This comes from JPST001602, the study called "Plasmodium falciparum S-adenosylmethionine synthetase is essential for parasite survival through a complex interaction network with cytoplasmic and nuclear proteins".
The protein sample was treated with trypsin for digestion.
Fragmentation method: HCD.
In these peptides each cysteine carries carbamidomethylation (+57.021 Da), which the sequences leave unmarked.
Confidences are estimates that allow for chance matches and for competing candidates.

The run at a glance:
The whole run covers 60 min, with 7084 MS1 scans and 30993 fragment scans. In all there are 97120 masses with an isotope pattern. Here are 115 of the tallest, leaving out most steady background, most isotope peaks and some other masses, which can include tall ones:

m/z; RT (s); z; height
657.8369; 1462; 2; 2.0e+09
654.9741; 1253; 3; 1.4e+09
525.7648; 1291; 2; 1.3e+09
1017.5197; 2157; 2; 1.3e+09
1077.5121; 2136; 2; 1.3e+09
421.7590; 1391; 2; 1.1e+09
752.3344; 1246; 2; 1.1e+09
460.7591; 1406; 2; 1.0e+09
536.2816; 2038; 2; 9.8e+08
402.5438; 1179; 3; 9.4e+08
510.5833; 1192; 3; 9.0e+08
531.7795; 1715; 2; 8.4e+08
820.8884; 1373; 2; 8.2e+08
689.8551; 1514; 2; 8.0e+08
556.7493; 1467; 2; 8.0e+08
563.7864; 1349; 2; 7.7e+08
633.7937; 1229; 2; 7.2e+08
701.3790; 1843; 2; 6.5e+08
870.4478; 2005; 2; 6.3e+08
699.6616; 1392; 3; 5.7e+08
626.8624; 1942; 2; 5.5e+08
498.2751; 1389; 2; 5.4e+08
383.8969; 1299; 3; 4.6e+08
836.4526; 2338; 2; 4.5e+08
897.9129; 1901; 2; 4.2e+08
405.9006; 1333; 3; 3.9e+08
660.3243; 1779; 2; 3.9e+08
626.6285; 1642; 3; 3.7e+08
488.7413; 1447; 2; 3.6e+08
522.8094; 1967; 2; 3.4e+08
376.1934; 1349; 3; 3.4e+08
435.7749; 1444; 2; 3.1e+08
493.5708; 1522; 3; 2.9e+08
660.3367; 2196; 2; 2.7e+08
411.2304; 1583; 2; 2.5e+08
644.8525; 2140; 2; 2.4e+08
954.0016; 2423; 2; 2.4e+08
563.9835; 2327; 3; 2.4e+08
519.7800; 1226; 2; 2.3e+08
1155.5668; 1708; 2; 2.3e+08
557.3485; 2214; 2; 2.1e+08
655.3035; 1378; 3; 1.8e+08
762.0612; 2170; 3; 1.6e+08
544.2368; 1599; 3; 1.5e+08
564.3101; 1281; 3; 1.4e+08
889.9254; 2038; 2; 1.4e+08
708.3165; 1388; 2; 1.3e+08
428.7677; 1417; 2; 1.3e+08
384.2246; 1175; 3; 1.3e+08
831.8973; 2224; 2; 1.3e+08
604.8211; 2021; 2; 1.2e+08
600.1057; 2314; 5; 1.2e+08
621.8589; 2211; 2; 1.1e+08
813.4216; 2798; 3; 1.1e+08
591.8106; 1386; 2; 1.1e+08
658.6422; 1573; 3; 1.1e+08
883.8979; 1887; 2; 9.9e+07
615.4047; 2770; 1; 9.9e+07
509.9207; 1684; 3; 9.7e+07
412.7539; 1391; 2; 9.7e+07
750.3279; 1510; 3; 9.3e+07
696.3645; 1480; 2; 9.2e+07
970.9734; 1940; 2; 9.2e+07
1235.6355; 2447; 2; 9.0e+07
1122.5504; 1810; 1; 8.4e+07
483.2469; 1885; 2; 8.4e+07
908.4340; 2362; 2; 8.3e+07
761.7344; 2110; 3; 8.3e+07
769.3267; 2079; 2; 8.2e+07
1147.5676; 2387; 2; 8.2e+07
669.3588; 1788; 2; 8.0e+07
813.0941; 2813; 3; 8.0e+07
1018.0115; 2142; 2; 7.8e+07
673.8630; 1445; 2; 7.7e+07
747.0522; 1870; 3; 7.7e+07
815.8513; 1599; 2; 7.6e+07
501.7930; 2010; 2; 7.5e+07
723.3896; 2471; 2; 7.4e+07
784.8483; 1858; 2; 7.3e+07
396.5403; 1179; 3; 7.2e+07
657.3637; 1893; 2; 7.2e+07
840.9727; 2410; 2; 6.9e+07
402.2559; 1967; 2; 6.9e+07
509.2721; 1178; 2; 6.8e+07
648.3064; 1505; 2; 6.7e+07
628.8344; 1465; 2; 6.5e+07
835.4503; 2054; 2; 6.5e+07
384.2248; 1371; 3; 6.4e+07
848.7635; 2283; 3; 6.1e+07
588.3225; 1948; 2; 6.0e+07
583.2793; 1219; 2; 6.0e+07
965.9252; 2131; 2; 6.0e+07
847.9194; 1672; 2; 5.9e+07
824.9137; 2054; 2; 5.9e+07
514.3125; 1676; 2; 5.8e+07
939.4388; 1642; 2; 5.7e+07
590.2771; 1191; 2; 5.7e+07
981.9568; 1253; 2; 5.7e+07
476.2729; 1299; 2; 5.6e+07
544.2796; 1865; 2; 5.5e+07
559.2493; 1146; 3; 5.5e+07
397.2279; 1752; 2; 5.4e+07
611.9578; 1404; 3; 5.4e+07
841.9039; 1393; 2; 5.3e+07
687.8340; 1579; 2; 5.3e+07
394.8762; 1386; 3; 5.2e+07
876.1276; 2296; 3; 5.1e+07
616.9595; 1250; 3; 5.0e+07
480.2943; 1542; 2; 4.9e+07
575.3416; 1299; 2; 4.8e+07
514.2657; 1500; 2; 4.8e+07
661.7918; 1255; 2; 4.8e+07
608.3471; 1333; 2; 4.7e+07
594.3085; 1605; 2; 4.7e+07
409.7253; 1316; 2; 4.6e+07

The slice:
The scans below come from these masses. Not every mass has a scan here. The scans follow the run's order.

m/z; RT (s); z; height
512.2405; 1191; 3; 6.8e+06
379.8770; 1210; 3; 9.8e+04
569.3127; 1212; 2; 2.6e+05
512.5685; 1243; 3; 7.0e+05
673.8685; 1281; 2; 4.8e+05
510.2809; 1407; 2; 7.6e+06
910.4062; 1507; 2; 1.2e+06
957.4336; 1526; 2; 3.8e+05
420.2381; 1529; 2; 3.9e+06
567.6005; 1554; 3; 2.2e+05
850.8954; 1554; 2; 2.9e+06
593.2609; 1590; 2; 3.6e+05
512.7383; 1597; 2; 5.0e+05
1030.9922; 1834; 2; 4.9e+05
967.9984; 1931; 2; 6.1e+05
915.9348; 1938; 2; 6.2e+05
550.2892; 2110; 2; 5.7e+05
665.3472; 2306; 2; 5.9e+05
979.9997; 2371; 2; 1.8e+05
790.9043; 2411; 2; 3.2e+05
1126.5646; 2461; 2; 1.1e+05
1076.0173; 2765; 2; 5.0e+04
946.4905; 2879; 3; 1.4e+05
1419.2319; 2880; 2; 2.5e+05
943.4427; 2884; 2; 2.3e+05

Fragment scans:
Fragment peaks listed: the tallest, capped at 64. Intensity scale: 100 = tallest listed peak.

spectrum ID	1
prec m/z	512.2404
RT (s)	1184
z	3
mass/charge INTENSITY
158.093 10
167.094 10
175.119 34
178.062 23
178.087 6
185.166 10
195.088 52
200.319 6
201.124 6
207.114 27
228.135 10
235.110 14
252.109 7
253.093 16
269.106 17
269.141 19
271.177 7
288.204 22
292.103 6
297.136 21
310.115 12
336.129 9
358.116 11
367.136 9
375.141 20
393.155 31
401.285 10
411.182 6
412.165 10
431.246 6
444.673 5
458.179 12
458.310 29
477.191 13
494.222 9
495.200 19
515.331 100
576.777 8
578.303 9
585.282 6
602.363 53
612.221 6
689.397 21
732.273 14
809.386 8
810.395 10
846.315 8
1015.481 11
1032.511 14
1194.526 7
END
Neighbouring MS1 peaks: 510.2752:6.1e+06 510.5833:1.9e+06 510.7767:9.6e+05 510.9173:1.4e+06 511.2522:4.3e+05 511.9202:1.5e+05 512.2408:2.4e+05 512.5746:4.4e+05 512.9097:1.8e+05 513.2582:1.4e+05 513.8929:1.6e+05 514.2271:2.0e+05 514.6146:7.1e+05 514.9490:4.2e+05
First choice: YAMHNDNSSGGLIR
Est. probability: 0.99
Explained peaks: 158.093 -> y(1)-17, 175.119 -> y(1), 207.114 -> a(2), 228.135 -> GGL internal, 235.110 -> b(2), 252.109 -> b(4)(2+), 269.106 -> MH internal, 271.177 -> y(2)-17, 288.204 -> y(2), 367.136 -> HND internal, 401.285 -> y(3), 458.179 -> b(8)-18(2+), 458.310 -> y(4), 515.331 -> y(5), 576.777 -> y(11)-17(2+), 585.282 -> y(11)(2+), 602.363 -> y(6), 689.397 -> y(7), 732.273 -> b(6), 846.315 -> b(7), 1015.481 -> y(10)-17, 1032.511 -> y(10)

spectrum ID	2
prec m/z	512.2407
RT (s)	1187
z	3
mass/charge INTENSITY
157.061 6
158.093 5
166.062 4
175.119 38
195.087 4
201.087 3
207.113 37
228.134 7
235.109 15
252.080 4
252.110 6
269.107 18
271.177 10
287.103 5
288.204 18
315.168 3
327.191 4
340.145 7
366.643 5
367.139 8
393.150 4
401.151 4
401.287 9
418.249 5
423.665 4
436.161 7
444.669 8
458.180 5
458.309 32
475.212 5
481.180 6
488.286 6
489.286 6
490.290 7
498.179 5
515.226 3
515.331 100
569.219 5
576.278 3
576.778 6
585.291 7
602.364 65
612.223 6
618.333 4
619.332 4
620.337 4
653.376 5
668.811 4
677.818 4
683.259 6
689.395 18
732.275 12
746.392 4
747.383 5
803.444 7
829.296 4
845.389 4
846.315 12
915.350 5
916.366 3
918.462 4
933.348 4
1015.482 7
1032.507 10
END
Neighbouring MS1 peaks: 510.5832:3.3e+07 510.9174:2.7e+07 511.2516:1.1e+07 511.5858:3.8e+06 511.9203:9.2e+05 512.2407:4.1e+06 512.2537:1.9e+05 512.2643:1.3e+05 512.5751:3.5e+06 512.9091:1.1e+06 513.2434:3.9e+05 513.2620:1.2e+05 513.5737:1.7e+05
The same precursor as scan 1 and at about the same time. Recurring here: that scan's y(2), y(3), y(4), y(5), y(6), y(7), y(10) and y(11)(2+).
First choice: YAMHNDNSSGGLIR
Est. probability: 0.99
Explained peaks: 158.093 -> y(1)-17, 175.119 -> y(1), 207.113 -> a(2), 228.134 -> GGL internal, 235.109 -> b(2), 252.110 -> b(4)(2+), 269.107 -> MH internal, 271.177 -> y(2)-17, 288.204 -> y(2), 315.168 -> SGGL internal, 340.145 -> AMH internal, 366.643 -> b(6)(2+), 367.139 -> HND internal, 401.287 -> y(3), 423.665 -> b(7)(2+), 458.180 -> b(8)-18(2+), 458.309 -> y(4), 481.180 -> HNDN internal, 498.179 -> MHND internal, 515.331 -> y(5), 576.278 -> y(11)-18(2+), 576.778 -> y(11)-17(2+), 585.291 -> y(11)(2+), 602.364 -> y(6), 677.818 -> y(13)-17(2+), 689.395 -> y(7), 732.275 -> b(6), 803.444 -> y(8), 829.296 -> b(7)-17, 846.315 -> b(7), 915.350 -> b(8)-18, 918.462 -> y(9), 933.348 -> b(8), 1015.482 -> y(10)-17, 1032.507 -> y(10)

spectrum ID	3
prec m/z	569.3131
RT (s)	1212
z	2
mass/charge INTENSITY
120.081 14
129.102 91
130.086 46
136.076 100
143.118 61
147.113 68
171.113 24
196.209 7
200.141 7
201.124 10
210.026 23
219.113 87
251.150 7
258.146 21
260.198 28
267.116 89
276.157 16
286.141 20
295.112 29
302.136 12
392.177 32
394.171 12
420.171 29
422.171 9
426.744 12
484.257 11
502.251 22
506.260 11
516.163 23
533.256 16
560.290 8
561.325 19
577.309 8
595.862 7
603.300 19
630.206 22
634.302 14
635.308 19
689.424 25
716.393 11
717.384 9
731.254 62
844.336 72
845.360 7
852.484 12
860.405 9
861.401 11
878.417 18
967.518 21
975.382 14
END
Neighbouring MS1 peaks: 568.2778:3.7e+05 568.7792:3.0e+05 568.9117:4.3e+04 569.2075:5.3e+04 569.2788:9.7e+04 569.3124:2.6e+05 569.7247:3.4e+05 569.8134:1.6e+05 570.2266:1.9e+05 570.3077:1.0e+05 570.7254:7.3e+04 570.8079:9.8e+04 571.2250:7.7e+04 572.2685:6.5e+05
First choice: GLDYKTAEIK
Est. probability: 0.99
Explained peaks: 129.102 -> y(1)-18, 130.086 -> y(1)-17, 136.076 -> imm Y, 143.118 -> a(2), 147.113 -> y(1), 171.113 -> b(2), 258.146 -> a(3), 260.198 -> y(2), 286.141 -> b(3), 302.136 -> TAE internal, 426.744 -> y(7)(2+), 484.257 -> y(8)(2+), 561.325 -> y(5), 577.309 -> b(5), 689.424 -> y(6), 852.484 -> y(7), 860.405 -> b(8)-18, 861.401 -> b(8)-17, 878.417 -> b(8), 967.518 -> y(8)

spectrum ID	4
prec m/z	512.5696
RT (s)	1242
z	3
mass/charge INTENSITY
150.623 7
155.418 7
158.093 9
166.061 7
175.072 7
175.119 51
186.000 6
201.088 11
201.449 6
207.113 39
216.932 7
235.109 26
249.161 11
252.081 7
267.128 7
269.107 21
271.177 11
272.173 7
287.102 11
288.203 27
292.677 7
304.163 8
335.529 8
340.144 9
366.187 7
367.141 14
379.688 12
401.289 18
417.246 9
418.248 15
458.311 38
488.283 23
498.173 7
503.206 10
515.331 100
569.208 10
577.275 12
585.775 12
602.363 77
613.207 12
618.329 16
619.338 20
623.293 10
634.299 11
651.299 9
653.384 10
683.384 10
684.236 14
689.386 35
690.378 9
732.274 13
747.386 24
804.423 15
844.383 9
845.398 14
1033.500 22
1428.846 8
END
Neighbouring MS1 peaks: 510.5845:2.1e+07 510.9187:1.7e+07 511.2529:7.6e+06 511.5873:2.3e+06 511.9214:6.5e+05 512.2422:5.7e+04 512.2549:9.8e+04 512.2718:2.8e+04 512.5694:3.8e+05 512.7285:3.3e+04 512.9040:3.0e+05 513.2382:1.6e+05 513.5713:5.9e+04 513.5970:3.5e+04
Against scan 2, this peptide measures about 0.99 Da heavier. Shared peaks include that scan's b(6), y(1), y(2), y(3), y(4), y(5), y(6) and y(7). Moved by the same mass, divided by the ion's charge: that scan's y(8) to 804.423, y(10) to 1033.500, y(11)(2+) to 585.775.
First choice: YAMHNDN[Deamidated]SSGGLIR
Est. probability: 0.95
Explained peaks: 158.093 -> y(1)-17, 175.072 -> SS internal, 175.119 -> y(1), 207.113 -> a(2), 235.109 -> b(2), 269.107 -> MH internal, 271.177 -> y(2)-17, 288.203 -> y(2), 292.677 -> y(6)-18(2+), 340.144 -> AMH internal, 401.289 -> y(3), 458.311 -> y(4), 498.173 -> MHND internal, 503.206 -> b(4), 515.331 -> y(5), 577.275 -> y(11)-17(2+), 585.775 -> y(11)(2+), 602.363 -> y(6), 651.299 -> y(12)(2+), 689.386 -> y(7), 732.274 -> b(6), 804.423 -> y(8), 1033.500 -> y(10)

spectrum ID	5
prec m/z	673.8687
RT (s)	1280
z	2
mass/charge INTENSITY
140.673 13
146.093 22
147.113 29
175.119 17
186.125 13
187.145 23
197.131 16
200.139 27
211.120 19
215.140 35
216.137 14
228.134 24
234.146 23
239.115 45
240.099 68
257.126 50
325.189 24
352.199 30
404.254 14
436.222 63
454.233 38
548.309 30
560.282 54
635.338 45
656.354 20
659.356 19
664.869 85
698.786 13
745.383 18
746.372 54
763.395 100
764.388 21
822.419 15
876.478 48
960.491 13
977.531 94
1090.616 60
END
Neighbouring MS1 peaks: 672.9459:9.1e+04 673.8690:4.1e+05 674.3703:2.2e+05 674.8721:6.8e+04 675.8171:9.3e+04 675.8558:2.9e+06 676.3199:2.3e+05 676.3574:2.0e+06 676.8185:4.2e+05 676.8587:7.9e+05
First choice: QQITIQSSGGLSK
Est. probability: 0.99
Explained peaks: 147.113 -> y(1), 187.145 -> IT-28 internal, 197.131 -> IT-18 internal, 215.140 -> IT internal, 216.137 -> y(2)-18, 228.134 -> GGL internal, 234.146 -> y(2), 239.115 -> b(2)-18, 240.099 -> b(2)-17, 257.126 -> b(2), 352.199 -> b(3)-18, 404.254 -> y(4), 454.233 -> b(4)-17, 548.309 -> y(6), 635.338 -> y(7), 664.869 -> precursor-18(2+), 745.383 -> y(8)-18, 746.372 -> y(8)-17, 763.395 -> y(8), 876.478 -> y(9), 977.531 -> y(10), 1090.616 -> y(11)

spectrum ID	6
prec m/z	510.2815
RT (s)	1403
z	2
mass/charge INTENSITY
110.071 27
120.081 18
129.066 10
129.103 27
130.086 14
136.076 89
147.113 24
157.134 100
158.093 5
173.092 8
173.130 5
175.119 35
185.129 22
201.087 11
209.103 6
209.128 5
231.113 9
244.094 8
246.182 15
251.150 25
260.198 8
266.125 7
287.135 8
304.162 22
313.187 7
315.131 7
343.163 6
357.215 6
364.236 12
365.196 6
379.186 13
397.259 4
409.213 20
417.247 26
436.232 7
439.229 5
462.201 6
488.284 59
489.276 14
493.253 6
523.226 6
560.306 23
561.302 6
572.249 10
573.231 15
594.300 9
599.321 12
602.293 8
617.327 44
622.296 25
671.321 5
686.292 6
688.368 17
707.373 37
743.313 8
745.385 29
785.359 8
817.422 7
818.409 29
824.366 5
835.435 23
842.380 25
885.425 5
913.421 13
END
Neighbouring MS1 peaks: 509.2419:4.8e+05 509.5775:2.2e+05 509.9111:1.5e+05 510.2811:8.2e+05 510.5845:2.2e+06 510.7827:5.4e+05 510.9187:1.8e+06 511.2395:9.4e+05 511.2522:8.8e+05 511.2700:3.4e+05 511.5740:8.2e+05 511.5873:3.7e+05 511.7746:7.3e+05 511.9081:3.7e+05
First choice: AIQFANEVK
Est. probability: 0.99
Explained peaks: 120.081 -> imm F, 129.103 -> y(1)-18, 130.086 -> y(1)-17, 147.113 -> y(1), 157.134 -> a(2), 185.129 -> b(2), 246.182 -> y(2), 313.187 -> b(3), 315.131 -> ANE internal, 343.163 -> NEV internal, 357.215 -> y(3)-18, 409.213 -> y(7)-18(2+), 462.201 -> FANE internal, 560.306 -> y(5), 707.373 -> y(6), 817.422 -> y(7)-18, 818.409 -> y(7)-17, 835.435 -> y(7)

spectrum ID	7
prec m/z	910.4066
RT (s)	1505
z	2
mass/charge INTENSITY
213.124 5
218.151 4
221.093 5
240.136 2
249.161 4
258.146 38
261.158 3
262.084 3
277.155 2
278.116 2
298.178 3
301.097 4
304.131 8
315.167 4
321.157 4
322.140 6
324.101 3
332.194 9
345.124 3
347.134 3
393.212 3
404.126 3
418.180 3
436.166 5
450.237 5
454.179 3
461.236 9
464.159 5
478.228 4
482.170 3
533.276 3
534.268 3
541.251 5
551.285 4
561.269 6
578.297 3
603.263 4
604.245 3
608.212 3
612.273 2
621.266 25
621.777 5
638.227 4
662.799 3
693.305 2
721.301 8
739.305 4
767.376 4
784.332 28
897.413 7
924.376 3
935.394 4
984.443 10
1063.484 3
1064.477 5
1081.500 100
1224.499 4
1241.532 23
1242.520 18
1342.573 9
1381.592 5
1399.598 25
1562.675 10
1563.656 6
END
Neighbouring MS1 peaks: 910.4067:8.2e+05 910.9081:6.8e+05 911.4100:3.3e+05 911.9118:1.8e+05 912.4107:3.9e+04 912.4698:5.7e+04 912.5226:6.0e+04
First choice: SGIYGTCPSIYCENAK
Est. probability: 0.99
Explained peaks: 218.151 -> y(2), 221.093 -> YG internal, 240.136 -> b(3)-18, 249.161 -> IY-28 internal, 258.146 -> b(3), 262.084 -> TC internal, 277.155 -> IY internal, 298.178 -> PSI internal, 304.131 -> YGT-18 internal, 315.167 -> y(3)-17, 322.140 -> YGT internal, 324.101 -> YC internal, 332.194 -> y(3), 345.124 -> CPS internal, 404.126 -> CEN internal, 450.237 -> a(5), 461.236 -> y(4), 478.228 -> b(5), 482.170 -> YGTC internal, 541.251 -> y(9)(2+), 561.269 -> b(6)-18, 603.263 -> y(5)-18, 604.245 -> y(5)-17, 612.273 -> y(10)-18(2+), 621.266 -> y(5), 721.301 -> b(7)-18, 739.305 -> b(7), 784.332 -> y(6), 897.413 -> y(7), 984.443 -> y(8), 1063.484 -> y(9)-18, 1064.477 -> y(9)-17, 1081.500 -> y(9), 1224.499 -> y(10)-17, 1241.532 -> y(10), 1342.573 -> y(11), 1381.592 -> y(12)-18, 1399.598 -> y(12), 1562.675 -> y(13)

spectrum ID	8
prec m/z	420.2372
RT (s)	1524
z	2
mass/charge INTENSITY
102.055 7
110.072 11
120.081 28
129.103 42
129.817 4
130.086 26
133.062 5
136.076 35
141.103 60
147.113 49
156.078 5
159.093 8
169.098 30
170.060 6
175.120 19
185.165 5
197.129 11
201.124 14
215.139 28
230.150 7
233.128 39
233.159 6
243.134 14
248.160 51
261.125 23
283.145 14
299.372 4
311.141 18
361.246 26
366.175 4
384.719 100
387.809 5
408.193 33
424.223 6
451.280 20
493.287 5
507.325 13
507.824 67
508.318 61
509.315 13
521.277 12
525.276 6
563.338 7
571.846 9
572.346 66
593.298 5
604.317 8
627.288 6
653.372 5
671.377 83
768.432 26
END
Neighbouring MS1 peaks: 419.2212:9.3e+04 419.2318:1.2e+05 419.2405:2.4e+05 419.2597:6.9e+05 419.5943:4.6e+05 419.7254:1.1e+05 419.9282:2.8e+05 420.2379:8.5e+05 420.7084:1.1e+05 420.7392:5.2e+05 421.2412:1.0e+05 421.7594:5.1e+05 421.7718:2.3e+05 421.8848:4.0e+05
First choice: APYFLTK
Est. probability: 0.75
Alternative assignments: APYFITK [0.25]
Explained peaks for the leading candidate: 120.081 -> imm F, 129.103 -> y(1)-18, 130.086 -> y(1)-17, 136.076 -> imm Y, 141.103 -> a(2), 147.113 -> y(1), 169.098 -> b(2), 197.129 -> LT-18 internal, 215.139 -> LT internal, 230.150 -> y(2)-18, 233.128 -> PY-28 internal, 248.160 -> y(2), 261.125 -> PY internal, 283.145 -> YF-28 internal, 311.141 -> YF internal, 361.246 -> y(3), 384.719 -> y(6)(2+), 408.193 -> PYF internal, 424.223 -> YFL internal, 508.318 -> y(4), 521.277 -> PYFL internal, 525.276 -> YFLT internal, 653.372 -> y(5)-18, 671.377 -> y(5), 768.432 -> y(6)

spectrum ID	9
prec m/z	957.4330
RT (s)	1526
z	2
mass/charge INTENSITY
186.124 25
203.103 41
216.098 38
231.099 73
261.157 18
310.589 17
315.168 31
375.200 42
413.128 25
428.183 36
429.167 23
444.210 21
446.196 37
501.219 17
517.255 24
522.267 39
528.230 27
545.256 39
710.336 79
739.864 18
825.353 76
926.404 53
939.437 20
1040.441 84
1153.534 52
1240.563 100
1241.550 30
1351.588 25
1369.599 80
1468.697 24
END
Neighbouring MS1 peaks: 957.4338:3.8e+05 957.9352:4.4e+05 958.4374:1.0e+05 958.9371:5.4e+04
First choice: TETNVESINTN[Deamidated]GMFNNK
Est. probability: 0.99
Explained peaks: 203.103 -> a(2), 216.098 -> TN internal, 231.099 -> b(2), 261.157 -> y(2), 315.168 -> TNV internal, 375.200 -> y(3), 428.183 -> b(4)-18, 429.167 -> b(4)-17, 444.210 -> ETNV internal, 446.196 -> b(4), 522.267 -> y(4), 528.230 -> b(5)-17, 545.256 -> b(5), 710.336 -> y(6), 825.353 -> y(7), 926.404 -> y(8), 1040.441 -> y(9), 1153.534 -> y(10), 1240.563 -> y(11), 1351.588 -> y(12)-18, 1369.599 -> y(12), 1468.697 -> y(13)

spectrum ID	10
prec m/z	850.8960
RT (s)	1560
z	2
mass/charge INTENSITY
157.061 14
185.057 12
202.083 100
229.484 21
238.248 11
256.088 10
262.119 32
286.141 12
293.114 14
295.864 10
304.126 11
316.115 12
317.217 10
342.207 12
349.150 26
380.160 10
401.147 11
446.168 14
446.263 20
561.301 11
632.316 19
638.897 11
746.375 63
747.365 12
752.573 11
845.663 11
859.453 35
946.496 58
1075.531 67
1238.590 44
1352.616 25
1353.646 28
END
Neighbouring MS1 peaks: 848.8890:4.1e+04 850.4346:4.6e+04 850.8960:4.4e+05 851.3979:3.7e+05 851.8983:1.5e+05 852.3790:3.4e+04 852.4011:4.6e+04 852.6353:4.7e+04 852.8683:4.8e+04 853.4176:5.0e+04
First choice: SNFNYESINADEAVK
Est. probability: 0.99
Explained peaks: 185.057 -> b(2)-17, 202.083 -> b(2), 262.119 -> NF internal, 293.114 -> YE internal, 316.115 -> ADE internal, 317.217 -> y(3), 349.150 -> b(3), 446.168 -> b(4)-17, 446.263 -> y(4), 632.316 -> y(6), 746.375 -> y(7), 859.453 -> y(8), 946.496 -> y(9), 1075.531 -> y(10), 1238.590 -> y(11), 1352.616 -> y(12)

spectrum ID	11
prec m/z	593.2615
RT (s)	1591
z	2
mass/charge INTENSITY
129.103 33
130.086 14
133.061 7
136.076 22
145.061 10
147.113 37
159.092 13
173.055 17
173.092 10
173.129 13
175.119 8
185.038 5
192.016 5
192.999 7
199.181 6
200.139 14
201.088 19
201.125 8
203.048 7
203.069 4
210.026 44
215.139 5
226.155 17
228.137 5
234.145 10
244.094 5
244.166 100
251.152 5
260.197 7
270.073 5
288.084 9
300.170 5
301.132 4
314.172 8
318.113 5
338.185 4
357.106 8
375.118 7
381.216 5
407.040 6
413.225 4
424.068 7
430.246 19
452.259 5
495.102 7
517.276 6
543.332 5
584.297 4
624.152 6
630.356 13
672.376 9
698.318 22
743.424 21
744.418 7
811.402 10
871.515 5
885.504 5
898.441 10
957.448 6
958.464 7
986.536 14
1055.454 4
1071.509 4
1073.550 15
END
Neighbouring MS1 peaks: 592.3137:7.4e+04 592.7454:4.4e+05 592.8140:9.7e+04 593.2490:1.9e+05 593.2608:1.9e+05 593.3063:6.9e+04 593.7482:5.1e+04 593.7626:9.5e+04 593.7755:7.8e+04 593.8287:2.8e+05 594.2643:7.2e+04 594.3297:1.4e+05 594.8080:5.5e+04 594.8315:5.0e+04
First choice: DGDSIDMAFSK
Est. probability: 0.99
Explained peaks: 129.103 -> y(1)-18, 130.086 -> y(1)-17, 145.061 -> a(2), 147.113 -> y(1), 173.055 -> b(2), 234.145 -> y(2), 270.073 -> b(3)-18, 288.084 -> b(3), 318.113 -> DMA internal, 357.106 -> b(4)-18, 375.118 -> b(4), 381.216 -> y(3), 452.259 -> y(4), 698.318 -> y(6), 811.402 -> y(7), 898.441 -> y(8)

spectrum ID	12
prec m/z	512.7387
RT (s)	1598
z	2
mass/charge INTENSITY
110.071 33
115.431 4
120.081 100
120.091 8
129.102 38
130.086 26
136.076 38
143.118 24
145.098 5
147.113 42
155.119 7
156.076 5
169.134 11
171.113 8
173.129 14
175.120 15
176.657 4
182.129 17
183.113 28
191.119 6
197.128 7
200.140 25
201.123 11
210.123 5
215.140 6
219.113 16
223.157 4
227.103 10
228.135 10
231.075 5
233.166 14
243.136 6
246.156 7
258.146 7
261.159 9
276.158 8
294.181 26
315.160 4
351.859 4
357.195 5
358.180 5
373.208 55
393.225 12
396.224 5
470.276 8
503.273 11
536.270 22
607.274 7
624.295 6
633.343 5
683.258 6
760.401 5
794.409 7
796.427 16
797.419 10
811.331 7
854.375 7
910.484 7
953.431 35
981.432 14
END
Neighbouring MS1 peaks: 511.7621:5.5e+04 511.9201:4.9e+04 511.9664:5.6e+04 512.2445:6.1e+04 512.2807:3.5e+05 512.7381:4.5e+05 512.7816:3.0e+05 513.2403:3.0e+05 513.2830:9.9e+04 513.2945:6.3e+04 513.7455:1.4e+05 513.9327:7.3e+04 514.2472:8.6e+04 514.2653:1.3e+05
First choice: no reliable match

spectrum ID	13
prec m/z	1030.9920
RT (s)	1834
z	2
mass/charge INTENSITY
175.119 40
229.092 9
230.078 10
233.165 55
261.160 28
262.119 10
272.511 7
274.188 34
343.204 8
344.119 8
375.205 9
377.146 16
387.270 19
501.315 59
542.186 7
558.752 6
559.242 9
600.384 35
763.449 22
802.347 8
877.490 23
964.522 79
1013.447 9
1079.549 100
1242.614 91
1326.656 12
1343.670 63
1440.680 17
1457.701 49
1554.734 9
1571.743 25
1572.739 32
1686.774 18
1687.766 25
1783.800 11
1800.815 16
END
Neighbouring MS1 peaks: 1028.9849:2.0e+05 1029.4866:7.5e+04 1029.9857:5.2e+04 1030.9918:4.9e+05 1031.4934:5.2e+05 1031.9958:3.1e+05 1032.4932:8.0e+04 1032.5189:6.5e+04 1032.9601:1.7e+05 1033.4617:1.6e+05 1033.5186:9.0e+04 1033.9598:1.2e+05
First choice: IFNDNNTYDSNYVNIVR
Est. probability: 0.99
Explained peaks: 175.119 -> y(1), 229.092 -> NN internal, 230.078 -> ND internal, 233.165 -> a(2), 261.160 -> b(2), 262.119 -> FN internal, 274.188 -> y(2), 344.119 -> NDN internal, 375.205 -> b(3), 377.146 -> FND internal, 387.270 -> y(3), 501.315 -> y(4), 600.384 -> y(5), 763.449 -> y(6), 877.490 -> y(7), 964.522 -> y(8), 1079.549 -> y(9), 1242.614 -> y(10), 1343.670 -> y(11), 1440.680 -> y(12)-17, 1457.701 -> y(12), 1571.743 -> y(13), 1572.739 -> y(13) isotope, 1686.774 -> y(14), 1687.766 -> y(14) isotope, 1783.800 -> y(15)-17, 1800.815 -> y(15)

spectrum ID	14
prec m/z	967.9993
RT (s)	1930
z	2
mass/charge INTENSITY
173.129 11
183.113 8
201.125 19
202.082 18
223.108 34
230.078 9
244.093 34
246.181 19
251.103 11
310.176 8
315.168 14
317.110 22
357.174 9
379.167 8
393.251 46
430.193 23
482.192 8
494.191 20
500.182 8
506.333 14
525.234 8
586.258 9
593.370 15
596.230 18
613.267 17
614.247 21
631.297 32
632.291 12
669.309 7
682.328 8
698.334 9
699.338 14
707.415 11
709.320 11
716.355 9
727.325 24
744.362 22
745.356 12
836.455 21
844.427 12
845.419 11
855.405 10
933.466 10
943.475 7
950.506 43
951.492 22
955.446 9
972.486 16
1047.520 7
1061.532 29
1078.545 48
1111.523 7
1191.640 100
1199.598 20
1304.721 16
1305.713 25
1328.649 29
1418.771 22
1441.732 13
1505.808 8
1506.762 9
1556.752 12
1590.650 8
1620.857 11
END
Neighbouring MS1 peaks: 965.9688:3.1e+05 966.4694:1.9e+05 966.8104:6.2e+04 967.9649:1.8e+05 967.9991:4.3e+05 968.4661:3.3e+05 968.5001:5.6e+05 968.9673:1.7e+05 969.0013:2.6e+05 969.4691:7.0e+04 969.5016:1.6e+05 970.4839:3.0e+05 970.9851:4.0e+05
First choice: LSNDSNILQNENSIFVK
Est. probability: 0.99
Explained peaks: 173.129 -> a(2), 183.113 -> b(2)-18, 201.125 -> b(2), 202.082 -> SN internal, 230.078 -> ND internal, 244.093 -> NE internal, 246.181 -> y(2), 315.168 -> b(3), 317.110 -> SND internal, 393.251 -> y(3), 430.193 -> b(4), 506.333 -> y(4), 593.370 -> y(5), 613.267 -> b(6)-18, 614.247 -> b(6)-17, 707.415 -> y(6), 727.325 -> b(7)-17, 744.362 -> b(7), 836.455 -> y(7), 933.466 -> y(8)-17, 950.506 -> y(8), 1061.532 -> y(9)-17, 1078.545 -> y(9), 1191.640 -> y(10), 1304.721 -> y(11), 1305.713 -> y(11) isotope, 1418.771 -> y(12), 1505.808 -> y(13)
Probable second peptide in the scan: SYQDIENLQNVSSFYK (2+, m/z 967.97): 251.103 -> b(2), 310.176 -> y(2), 494.191 -> b(4), 844.427 -> y(7), 972.486 -> y(8), 1328.649 -> y(11), 1441.732 -> y(12)

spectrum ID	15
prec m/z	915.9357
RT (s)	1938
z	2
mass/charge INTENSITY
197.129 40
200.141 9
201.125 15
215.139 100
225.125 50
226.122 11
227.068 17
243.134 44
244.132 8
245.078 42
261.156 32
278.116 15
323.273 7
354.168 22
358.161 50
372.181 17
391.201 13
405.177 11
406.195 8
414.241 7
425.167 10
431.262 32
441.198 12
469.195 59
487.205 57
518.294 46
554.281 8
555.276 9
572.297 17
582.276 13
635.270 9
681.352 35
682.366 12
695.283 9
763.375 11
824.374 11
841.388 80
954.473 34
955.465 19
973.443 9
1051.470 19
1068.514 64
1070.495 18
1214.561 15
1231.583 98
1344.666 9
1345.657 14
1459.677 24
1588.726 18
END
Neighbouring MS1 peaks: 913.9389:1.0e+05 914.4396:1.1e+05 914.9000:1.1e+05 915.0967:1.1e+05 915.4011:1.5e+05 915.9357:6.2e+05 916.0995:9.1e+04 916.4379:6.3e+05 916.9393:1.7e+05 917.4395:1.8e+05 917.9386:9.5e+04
First choice: ELEDIYNICYSGLNK
Est. probability: 0.99
Explained peaks: 215.139 -> a(2), 225.125 -> b(2)-18, 227.068 -> ED-18 internal, 243.134 -> b(2), 244.132 -> y(2)-17, 245.078 -> ED internal, 261.156 -> y(2), 278.116 -> YN internal, 354.168 -> b(3)-18, 358.161 -> LED internal, 372.181 -> b(3), 391.201 -> IYN internal, 431.262 -> y(4), 469.195 -> b(4)-18, 487.205 -> b(4), 518.294 -> y(5), 582.276 -> b(5)-18, 681.352 -> y(6), 841.388 -> y(7), 954.473 -> y(8), 973.443 -> b(8)-17, 1068.514 -> y(9), 1214.561 -> y(10)-17, 1231.583 -> y(10), 1344.666 -> y(11), 1459.677 -> y(12), 1588.726 -> y(13)

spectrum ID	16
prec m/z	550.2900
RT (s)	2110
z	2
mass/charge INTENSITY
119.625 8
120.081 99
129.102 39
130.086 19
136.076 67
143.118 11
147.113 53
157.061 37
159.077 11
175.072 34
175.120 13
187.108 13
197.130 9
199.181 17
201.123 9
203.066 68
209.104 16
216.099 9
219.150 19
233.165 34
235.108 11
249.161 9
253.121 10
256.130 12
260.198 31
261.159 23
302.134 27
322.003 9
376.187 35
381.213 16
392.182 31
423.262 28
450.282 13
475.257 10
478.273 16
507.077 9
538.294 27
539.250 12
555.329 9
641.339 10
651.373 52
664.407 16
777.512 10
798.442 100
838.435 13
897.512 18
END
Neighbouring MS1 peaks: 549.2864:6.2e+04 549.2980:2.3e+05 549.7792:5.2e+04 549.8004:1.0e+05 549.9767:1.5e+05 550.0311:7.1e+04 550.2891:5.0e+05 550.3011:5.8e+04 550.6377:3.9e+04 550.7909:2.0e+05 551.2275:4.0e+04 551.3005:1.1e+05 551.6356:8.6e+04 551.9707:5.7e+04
First choice: SDVFLDYLK
Est. probability: 0.99
Explained peaks: 120.081 -> imm F, 129.102 -> y(1)-18, 130.086 -> y(1)-17, 136.076 -> imm Y, 147.113 -> y(1), 175.072 -> a(2), 203.066 -> b(2), 233.165 -> FL-28 internal, 260.198 -> y(2), 261.159 -> FL internal, 302.134 -> b(3), 376.187 -> FLD internal, 392.182 -> LDY internal, 423.262 -> y(3), 475.257 -> DVFL internal, 538.294 -> y(4), 539.250 -> FLDY internal, 651.373 -> y(5), 798.442 -> y(6), 897.512 -> y(7)

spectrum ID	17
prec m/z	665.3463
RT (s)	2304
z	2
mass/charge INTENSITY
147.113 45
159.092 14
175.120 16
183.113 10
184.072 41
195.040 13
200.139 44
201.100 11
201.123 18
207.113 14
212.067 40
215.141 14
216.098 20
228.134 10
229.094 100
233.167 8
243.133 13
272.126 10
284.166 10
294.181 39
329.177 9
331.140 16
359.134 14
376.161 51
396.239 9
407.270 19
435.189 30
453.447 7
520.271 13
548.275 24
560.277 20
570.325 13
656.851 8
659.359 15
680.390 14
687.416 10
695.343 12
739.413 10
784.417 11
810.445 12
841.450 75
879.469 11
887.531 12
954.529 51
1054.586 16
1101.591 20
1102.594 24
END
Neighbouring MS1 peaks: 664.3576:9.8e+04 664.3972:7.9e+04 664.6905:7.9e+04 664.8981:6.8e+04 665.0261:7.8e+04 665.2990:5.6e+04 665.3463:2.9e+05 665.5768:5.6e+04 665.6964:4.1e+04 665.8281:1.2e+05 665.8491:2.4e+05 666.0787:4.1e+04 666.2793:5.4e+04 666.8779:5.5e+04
First choice: NNFLGDVYIFK
Est. probability: 0.99
Explained peaks: 147.113 -> y(1), 201.100 -> a(2), 212.067 -> b(2)-17, 229.094 -> b(2), 272.126 -> GDV internal, 294.181 -> y(2), 359.134 -> b(3)-17, 376.161 -> b(3), 407.270 -> y(3), 435.189 -> GDVY internal, 570.325 -> y(4), 784.417 -> y(6), 841.450 -> y(7), 954.529 -> y(8), 1101.591 -> y(9), 1102.594 -> y(9) isotope

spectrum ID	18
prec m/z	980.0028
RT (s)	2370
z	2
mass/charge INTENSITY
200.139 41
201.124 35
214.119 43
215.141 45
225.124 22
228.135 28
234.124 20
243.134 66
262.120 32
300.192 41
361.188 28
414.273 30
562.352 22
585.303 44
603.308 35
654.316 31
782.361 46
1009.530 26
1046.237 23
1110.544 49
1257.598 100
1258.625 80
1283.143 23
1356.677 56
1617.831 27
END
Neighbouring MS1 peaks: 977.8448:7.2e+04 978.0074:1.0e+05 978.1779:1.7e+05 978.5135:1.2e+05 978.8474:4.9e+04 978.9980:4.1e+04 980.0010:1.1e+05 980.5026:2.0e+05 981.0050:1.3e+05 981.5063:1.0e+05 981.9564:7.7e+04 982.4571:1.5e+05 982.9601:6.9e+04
First choice: ELVNFVFTNIQNTYEK
Est. probability: 0.90
Explained peaks: 200.139 -> NI-28 internal, 214.119 -> VN internal, 215.141 -> a(2), 225.124 -> b(2)-18, 228.135 -> NI internal, 234.124 -> NF-28 internal, 243.134 -> b(2), 262.120 -> NF internal, 361.188 -> VNF internal, 585.303 -> b(5)-18, 603.308 -> b(5), 654.316 -> y(5), 782.361 -> y(6), 1110.544 -> y(9), 1257.598 -> y(10), 1356.677 -> y(11)

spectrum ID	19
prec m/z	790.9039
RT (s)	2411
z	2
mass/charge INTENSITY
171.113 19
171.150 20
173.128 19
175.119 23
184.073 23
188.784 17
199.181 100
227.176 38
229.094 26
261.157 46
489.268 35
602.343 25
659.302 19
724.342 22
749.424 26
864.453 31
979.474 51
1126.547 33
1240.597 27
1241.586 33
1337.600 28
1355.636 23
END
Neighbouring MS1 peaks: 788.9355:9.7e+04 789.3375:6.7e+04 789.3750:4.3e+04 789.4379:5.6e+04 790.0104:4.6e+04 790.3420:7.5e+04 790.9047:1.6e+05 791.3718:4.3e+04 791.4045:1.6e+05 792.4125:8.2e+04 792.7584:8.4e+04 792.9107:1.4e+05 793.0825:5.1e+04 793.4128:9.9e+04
First choice: LLNNFDDFLDLNK
Est. probability: 0.99
Explained peaks: 199.181 -> a(2), 227.176 -> b(2), 229.094 -> NN internal, 261.157 -> y(2), 489.268 -> y(4), 602.343 -> y(5), 749.424 -> y(6), 864.453 -> y(7), 979.474 -> y(8), 1126.547 -> y(9), 1240.597 -> y(10), 1337.600 -> y(11)-17

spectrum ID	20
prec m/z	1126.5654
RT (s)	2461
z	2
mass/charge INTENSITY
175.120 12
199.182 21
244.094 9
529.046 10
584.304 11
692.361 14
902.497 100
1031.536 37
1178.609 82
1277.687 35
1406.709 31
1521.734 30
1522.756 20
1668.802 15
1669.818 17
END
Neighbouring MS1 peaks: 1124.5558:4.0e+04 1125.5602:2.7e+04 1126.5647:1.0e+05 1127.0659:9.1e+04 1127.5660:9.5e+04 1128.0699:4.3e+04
First choice: LIENNFDEVFEPLTSESLR
Est. probability: 0.99
Explained peaks: 175.120 -> y(1), 199.182 -> a(2), 244.094 -> EN internal, 584.304 -> b(5), 692.361 -> y(6), 902.497 -> y(8), 1031.536 -> y(9), 1178.609 -> y(10), 1277.687 -> y(11), 1406.709 -> y(12), 1521.734 -> y(13), 1668.802 -> y(14), 1669.818 -> y(14) isotope

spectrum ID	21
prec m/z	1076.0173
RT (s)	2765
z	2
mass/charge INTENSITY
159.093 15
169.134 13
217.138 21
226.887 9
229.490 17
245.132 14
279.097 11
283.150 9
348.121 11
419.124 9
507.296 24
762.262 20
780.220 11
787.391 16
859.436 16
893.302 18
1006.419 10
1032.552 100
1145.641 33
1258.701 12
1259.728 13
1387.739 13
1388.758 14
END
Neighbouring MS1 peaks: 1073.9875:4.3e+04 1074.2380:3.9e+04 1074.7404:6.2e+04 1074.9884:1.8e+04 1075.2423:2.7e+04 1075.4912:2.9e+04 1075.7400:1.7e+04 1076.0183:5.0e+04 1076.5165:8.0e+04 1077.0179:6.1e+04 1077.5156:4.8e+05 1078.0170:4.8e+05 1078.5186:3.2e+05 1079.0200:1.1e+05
First choice: IMDDCEEIIPEWLNFVK
Est. probability: 0.90
Explained peaks: 159.093 -> imm W, 217.138 -> a(2), 245.132 -> b(2), 419.124 -> CEE internal, 507.296 -> y(4), 893.302 -> b(7), 1032.552 -> y(8), 1145.641 -> y(9), 1258.701 -> y(10), 1387.739 -> y(11)

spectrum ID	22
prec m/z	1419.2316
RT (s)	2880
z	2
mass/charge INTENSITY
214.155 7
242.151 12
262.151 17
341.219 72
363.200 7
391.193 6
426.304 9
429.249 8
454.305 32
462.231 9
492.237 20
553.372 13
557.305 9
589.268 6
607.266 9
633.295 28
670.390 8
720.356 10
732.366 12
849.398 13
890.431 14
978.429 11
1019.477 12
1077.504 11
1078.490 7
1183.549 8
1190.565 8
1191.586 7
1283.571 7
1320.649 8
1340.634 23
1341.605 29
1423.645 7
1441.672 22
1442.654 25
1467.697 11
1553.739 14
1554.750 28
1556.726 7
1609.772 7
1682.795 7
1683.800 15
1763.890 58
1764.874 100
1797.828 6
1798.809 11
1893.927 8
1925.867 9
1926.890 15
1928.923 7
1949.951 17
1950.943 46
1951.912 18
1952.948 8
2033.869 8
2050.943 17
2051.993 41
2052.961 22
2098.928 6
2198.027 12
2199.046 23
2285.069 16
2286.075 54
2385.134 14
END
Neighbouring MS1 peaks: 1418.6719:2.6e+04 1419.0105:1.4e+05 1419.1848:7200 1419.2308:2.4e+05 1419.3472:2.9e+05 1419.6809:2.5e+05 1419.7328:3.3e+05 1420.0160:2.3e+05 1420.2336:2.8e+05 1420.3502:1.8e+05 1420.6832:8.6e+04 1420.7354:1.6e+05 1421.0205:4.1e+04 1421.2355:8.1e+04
First choice: LVQLVSFTGEPLSFELVEELDETSR
Est. probability: 0.99
Explained peaks: 262.151 -> y(2), 341.219 -> b(3), 363.200 -> y(3), 454.305 -> b(4), 492.237 -> y(4), 553.372 -> b(5), 589.268 -> y(5)-18, 607.266 -> y(5), 720.356 -> y(6), 849.398 -> y(7), 978.429 -> y(8), 1077.504 -> y(9), 1553.739 -> y(13), 1763.890 -> y(15), 1949.951 -> y(17), 2050.943 -> y(18), 2198.027 -> y(19), 2199.046 -> y(19) isotope, 2285.069 -> y(20)

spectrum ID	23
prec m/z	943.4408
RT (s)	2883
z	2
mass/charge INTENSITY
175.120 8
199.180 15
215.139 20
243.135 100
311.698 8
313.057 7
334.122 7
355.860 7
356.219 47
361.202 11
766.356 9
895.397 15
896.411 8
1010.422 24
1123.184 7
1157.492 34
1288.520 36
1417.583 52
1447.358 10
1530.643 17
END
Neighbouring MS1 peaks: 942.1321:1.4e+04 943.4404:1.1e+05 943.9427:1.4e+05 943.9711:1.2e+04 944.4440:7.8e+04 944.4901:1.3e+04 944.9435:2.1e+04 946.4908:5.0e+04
First choice: IELIEMFDEFEEWR
Est. probability: 0.99
Explained peaks: 175.120 -> y(1), 215.139 -> a(2), 243.135 -> b(2), 356.219 -> b(3), 361.202 -> y(2), 766.356 -> y(5), 895.397 -> y(6), 1010.422 -> y(7), 1157.492 -> y(8), 1288.520 -> y(9), 1417.583 -> y(10), 1530.643 -> y(11)

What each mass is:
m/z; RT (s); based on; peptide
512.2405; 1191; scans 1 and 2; YAMHNDNSSGGLIR
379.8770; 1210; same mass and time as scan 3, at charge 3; GLDYKTAEIK
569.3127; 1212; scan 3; GLDYKTAEIK
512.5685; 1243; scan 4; YAMHNDN[Deamidated]SSGGLIR
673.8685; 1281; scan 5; QQITIQSSGGLSK
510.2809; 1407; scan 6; AIQFANEVK
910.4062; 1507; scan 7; SGIYGTCPSIYCENAK
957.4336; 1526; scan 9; TETNVESINTN[Deamidated]GMFNNK
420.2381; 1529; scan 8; APYFLTK (I or L uncertain)
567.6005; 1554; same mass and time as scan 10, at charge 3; SNFNYESINADEAVK
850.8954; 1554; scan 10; SNFNYESINADEAVK
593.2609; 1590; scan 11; DGDSIDMAFSK
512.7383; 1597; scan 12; unlabelled
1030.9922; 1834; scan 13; IFNDNNTYDSNYVNIVR
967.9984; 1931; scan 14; LSNDSNILQNENSIFVK
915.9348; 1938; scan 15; ELEDIYNICYSGLNK
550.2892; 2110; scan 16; SDVFLDYLK
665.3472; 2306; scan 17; NNFLGDVYIFK
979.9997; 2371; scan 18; ELVNFVFTNIQNTYEK
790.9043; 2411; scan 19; LLNNFDDFLDLNK
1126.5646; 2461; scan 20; LIENNFDEVFEPLTSESLR
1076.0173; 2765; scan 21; IMDDCEEIIPEWLNFVK
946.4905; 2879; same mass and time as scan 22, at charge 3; LVQLVSFTGEPLSFELVEELDETSR
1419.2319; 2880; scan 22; LVQLVSFTGEPLSFELVEELDETSR
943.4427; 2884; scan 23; IELIEMFDEFEEWR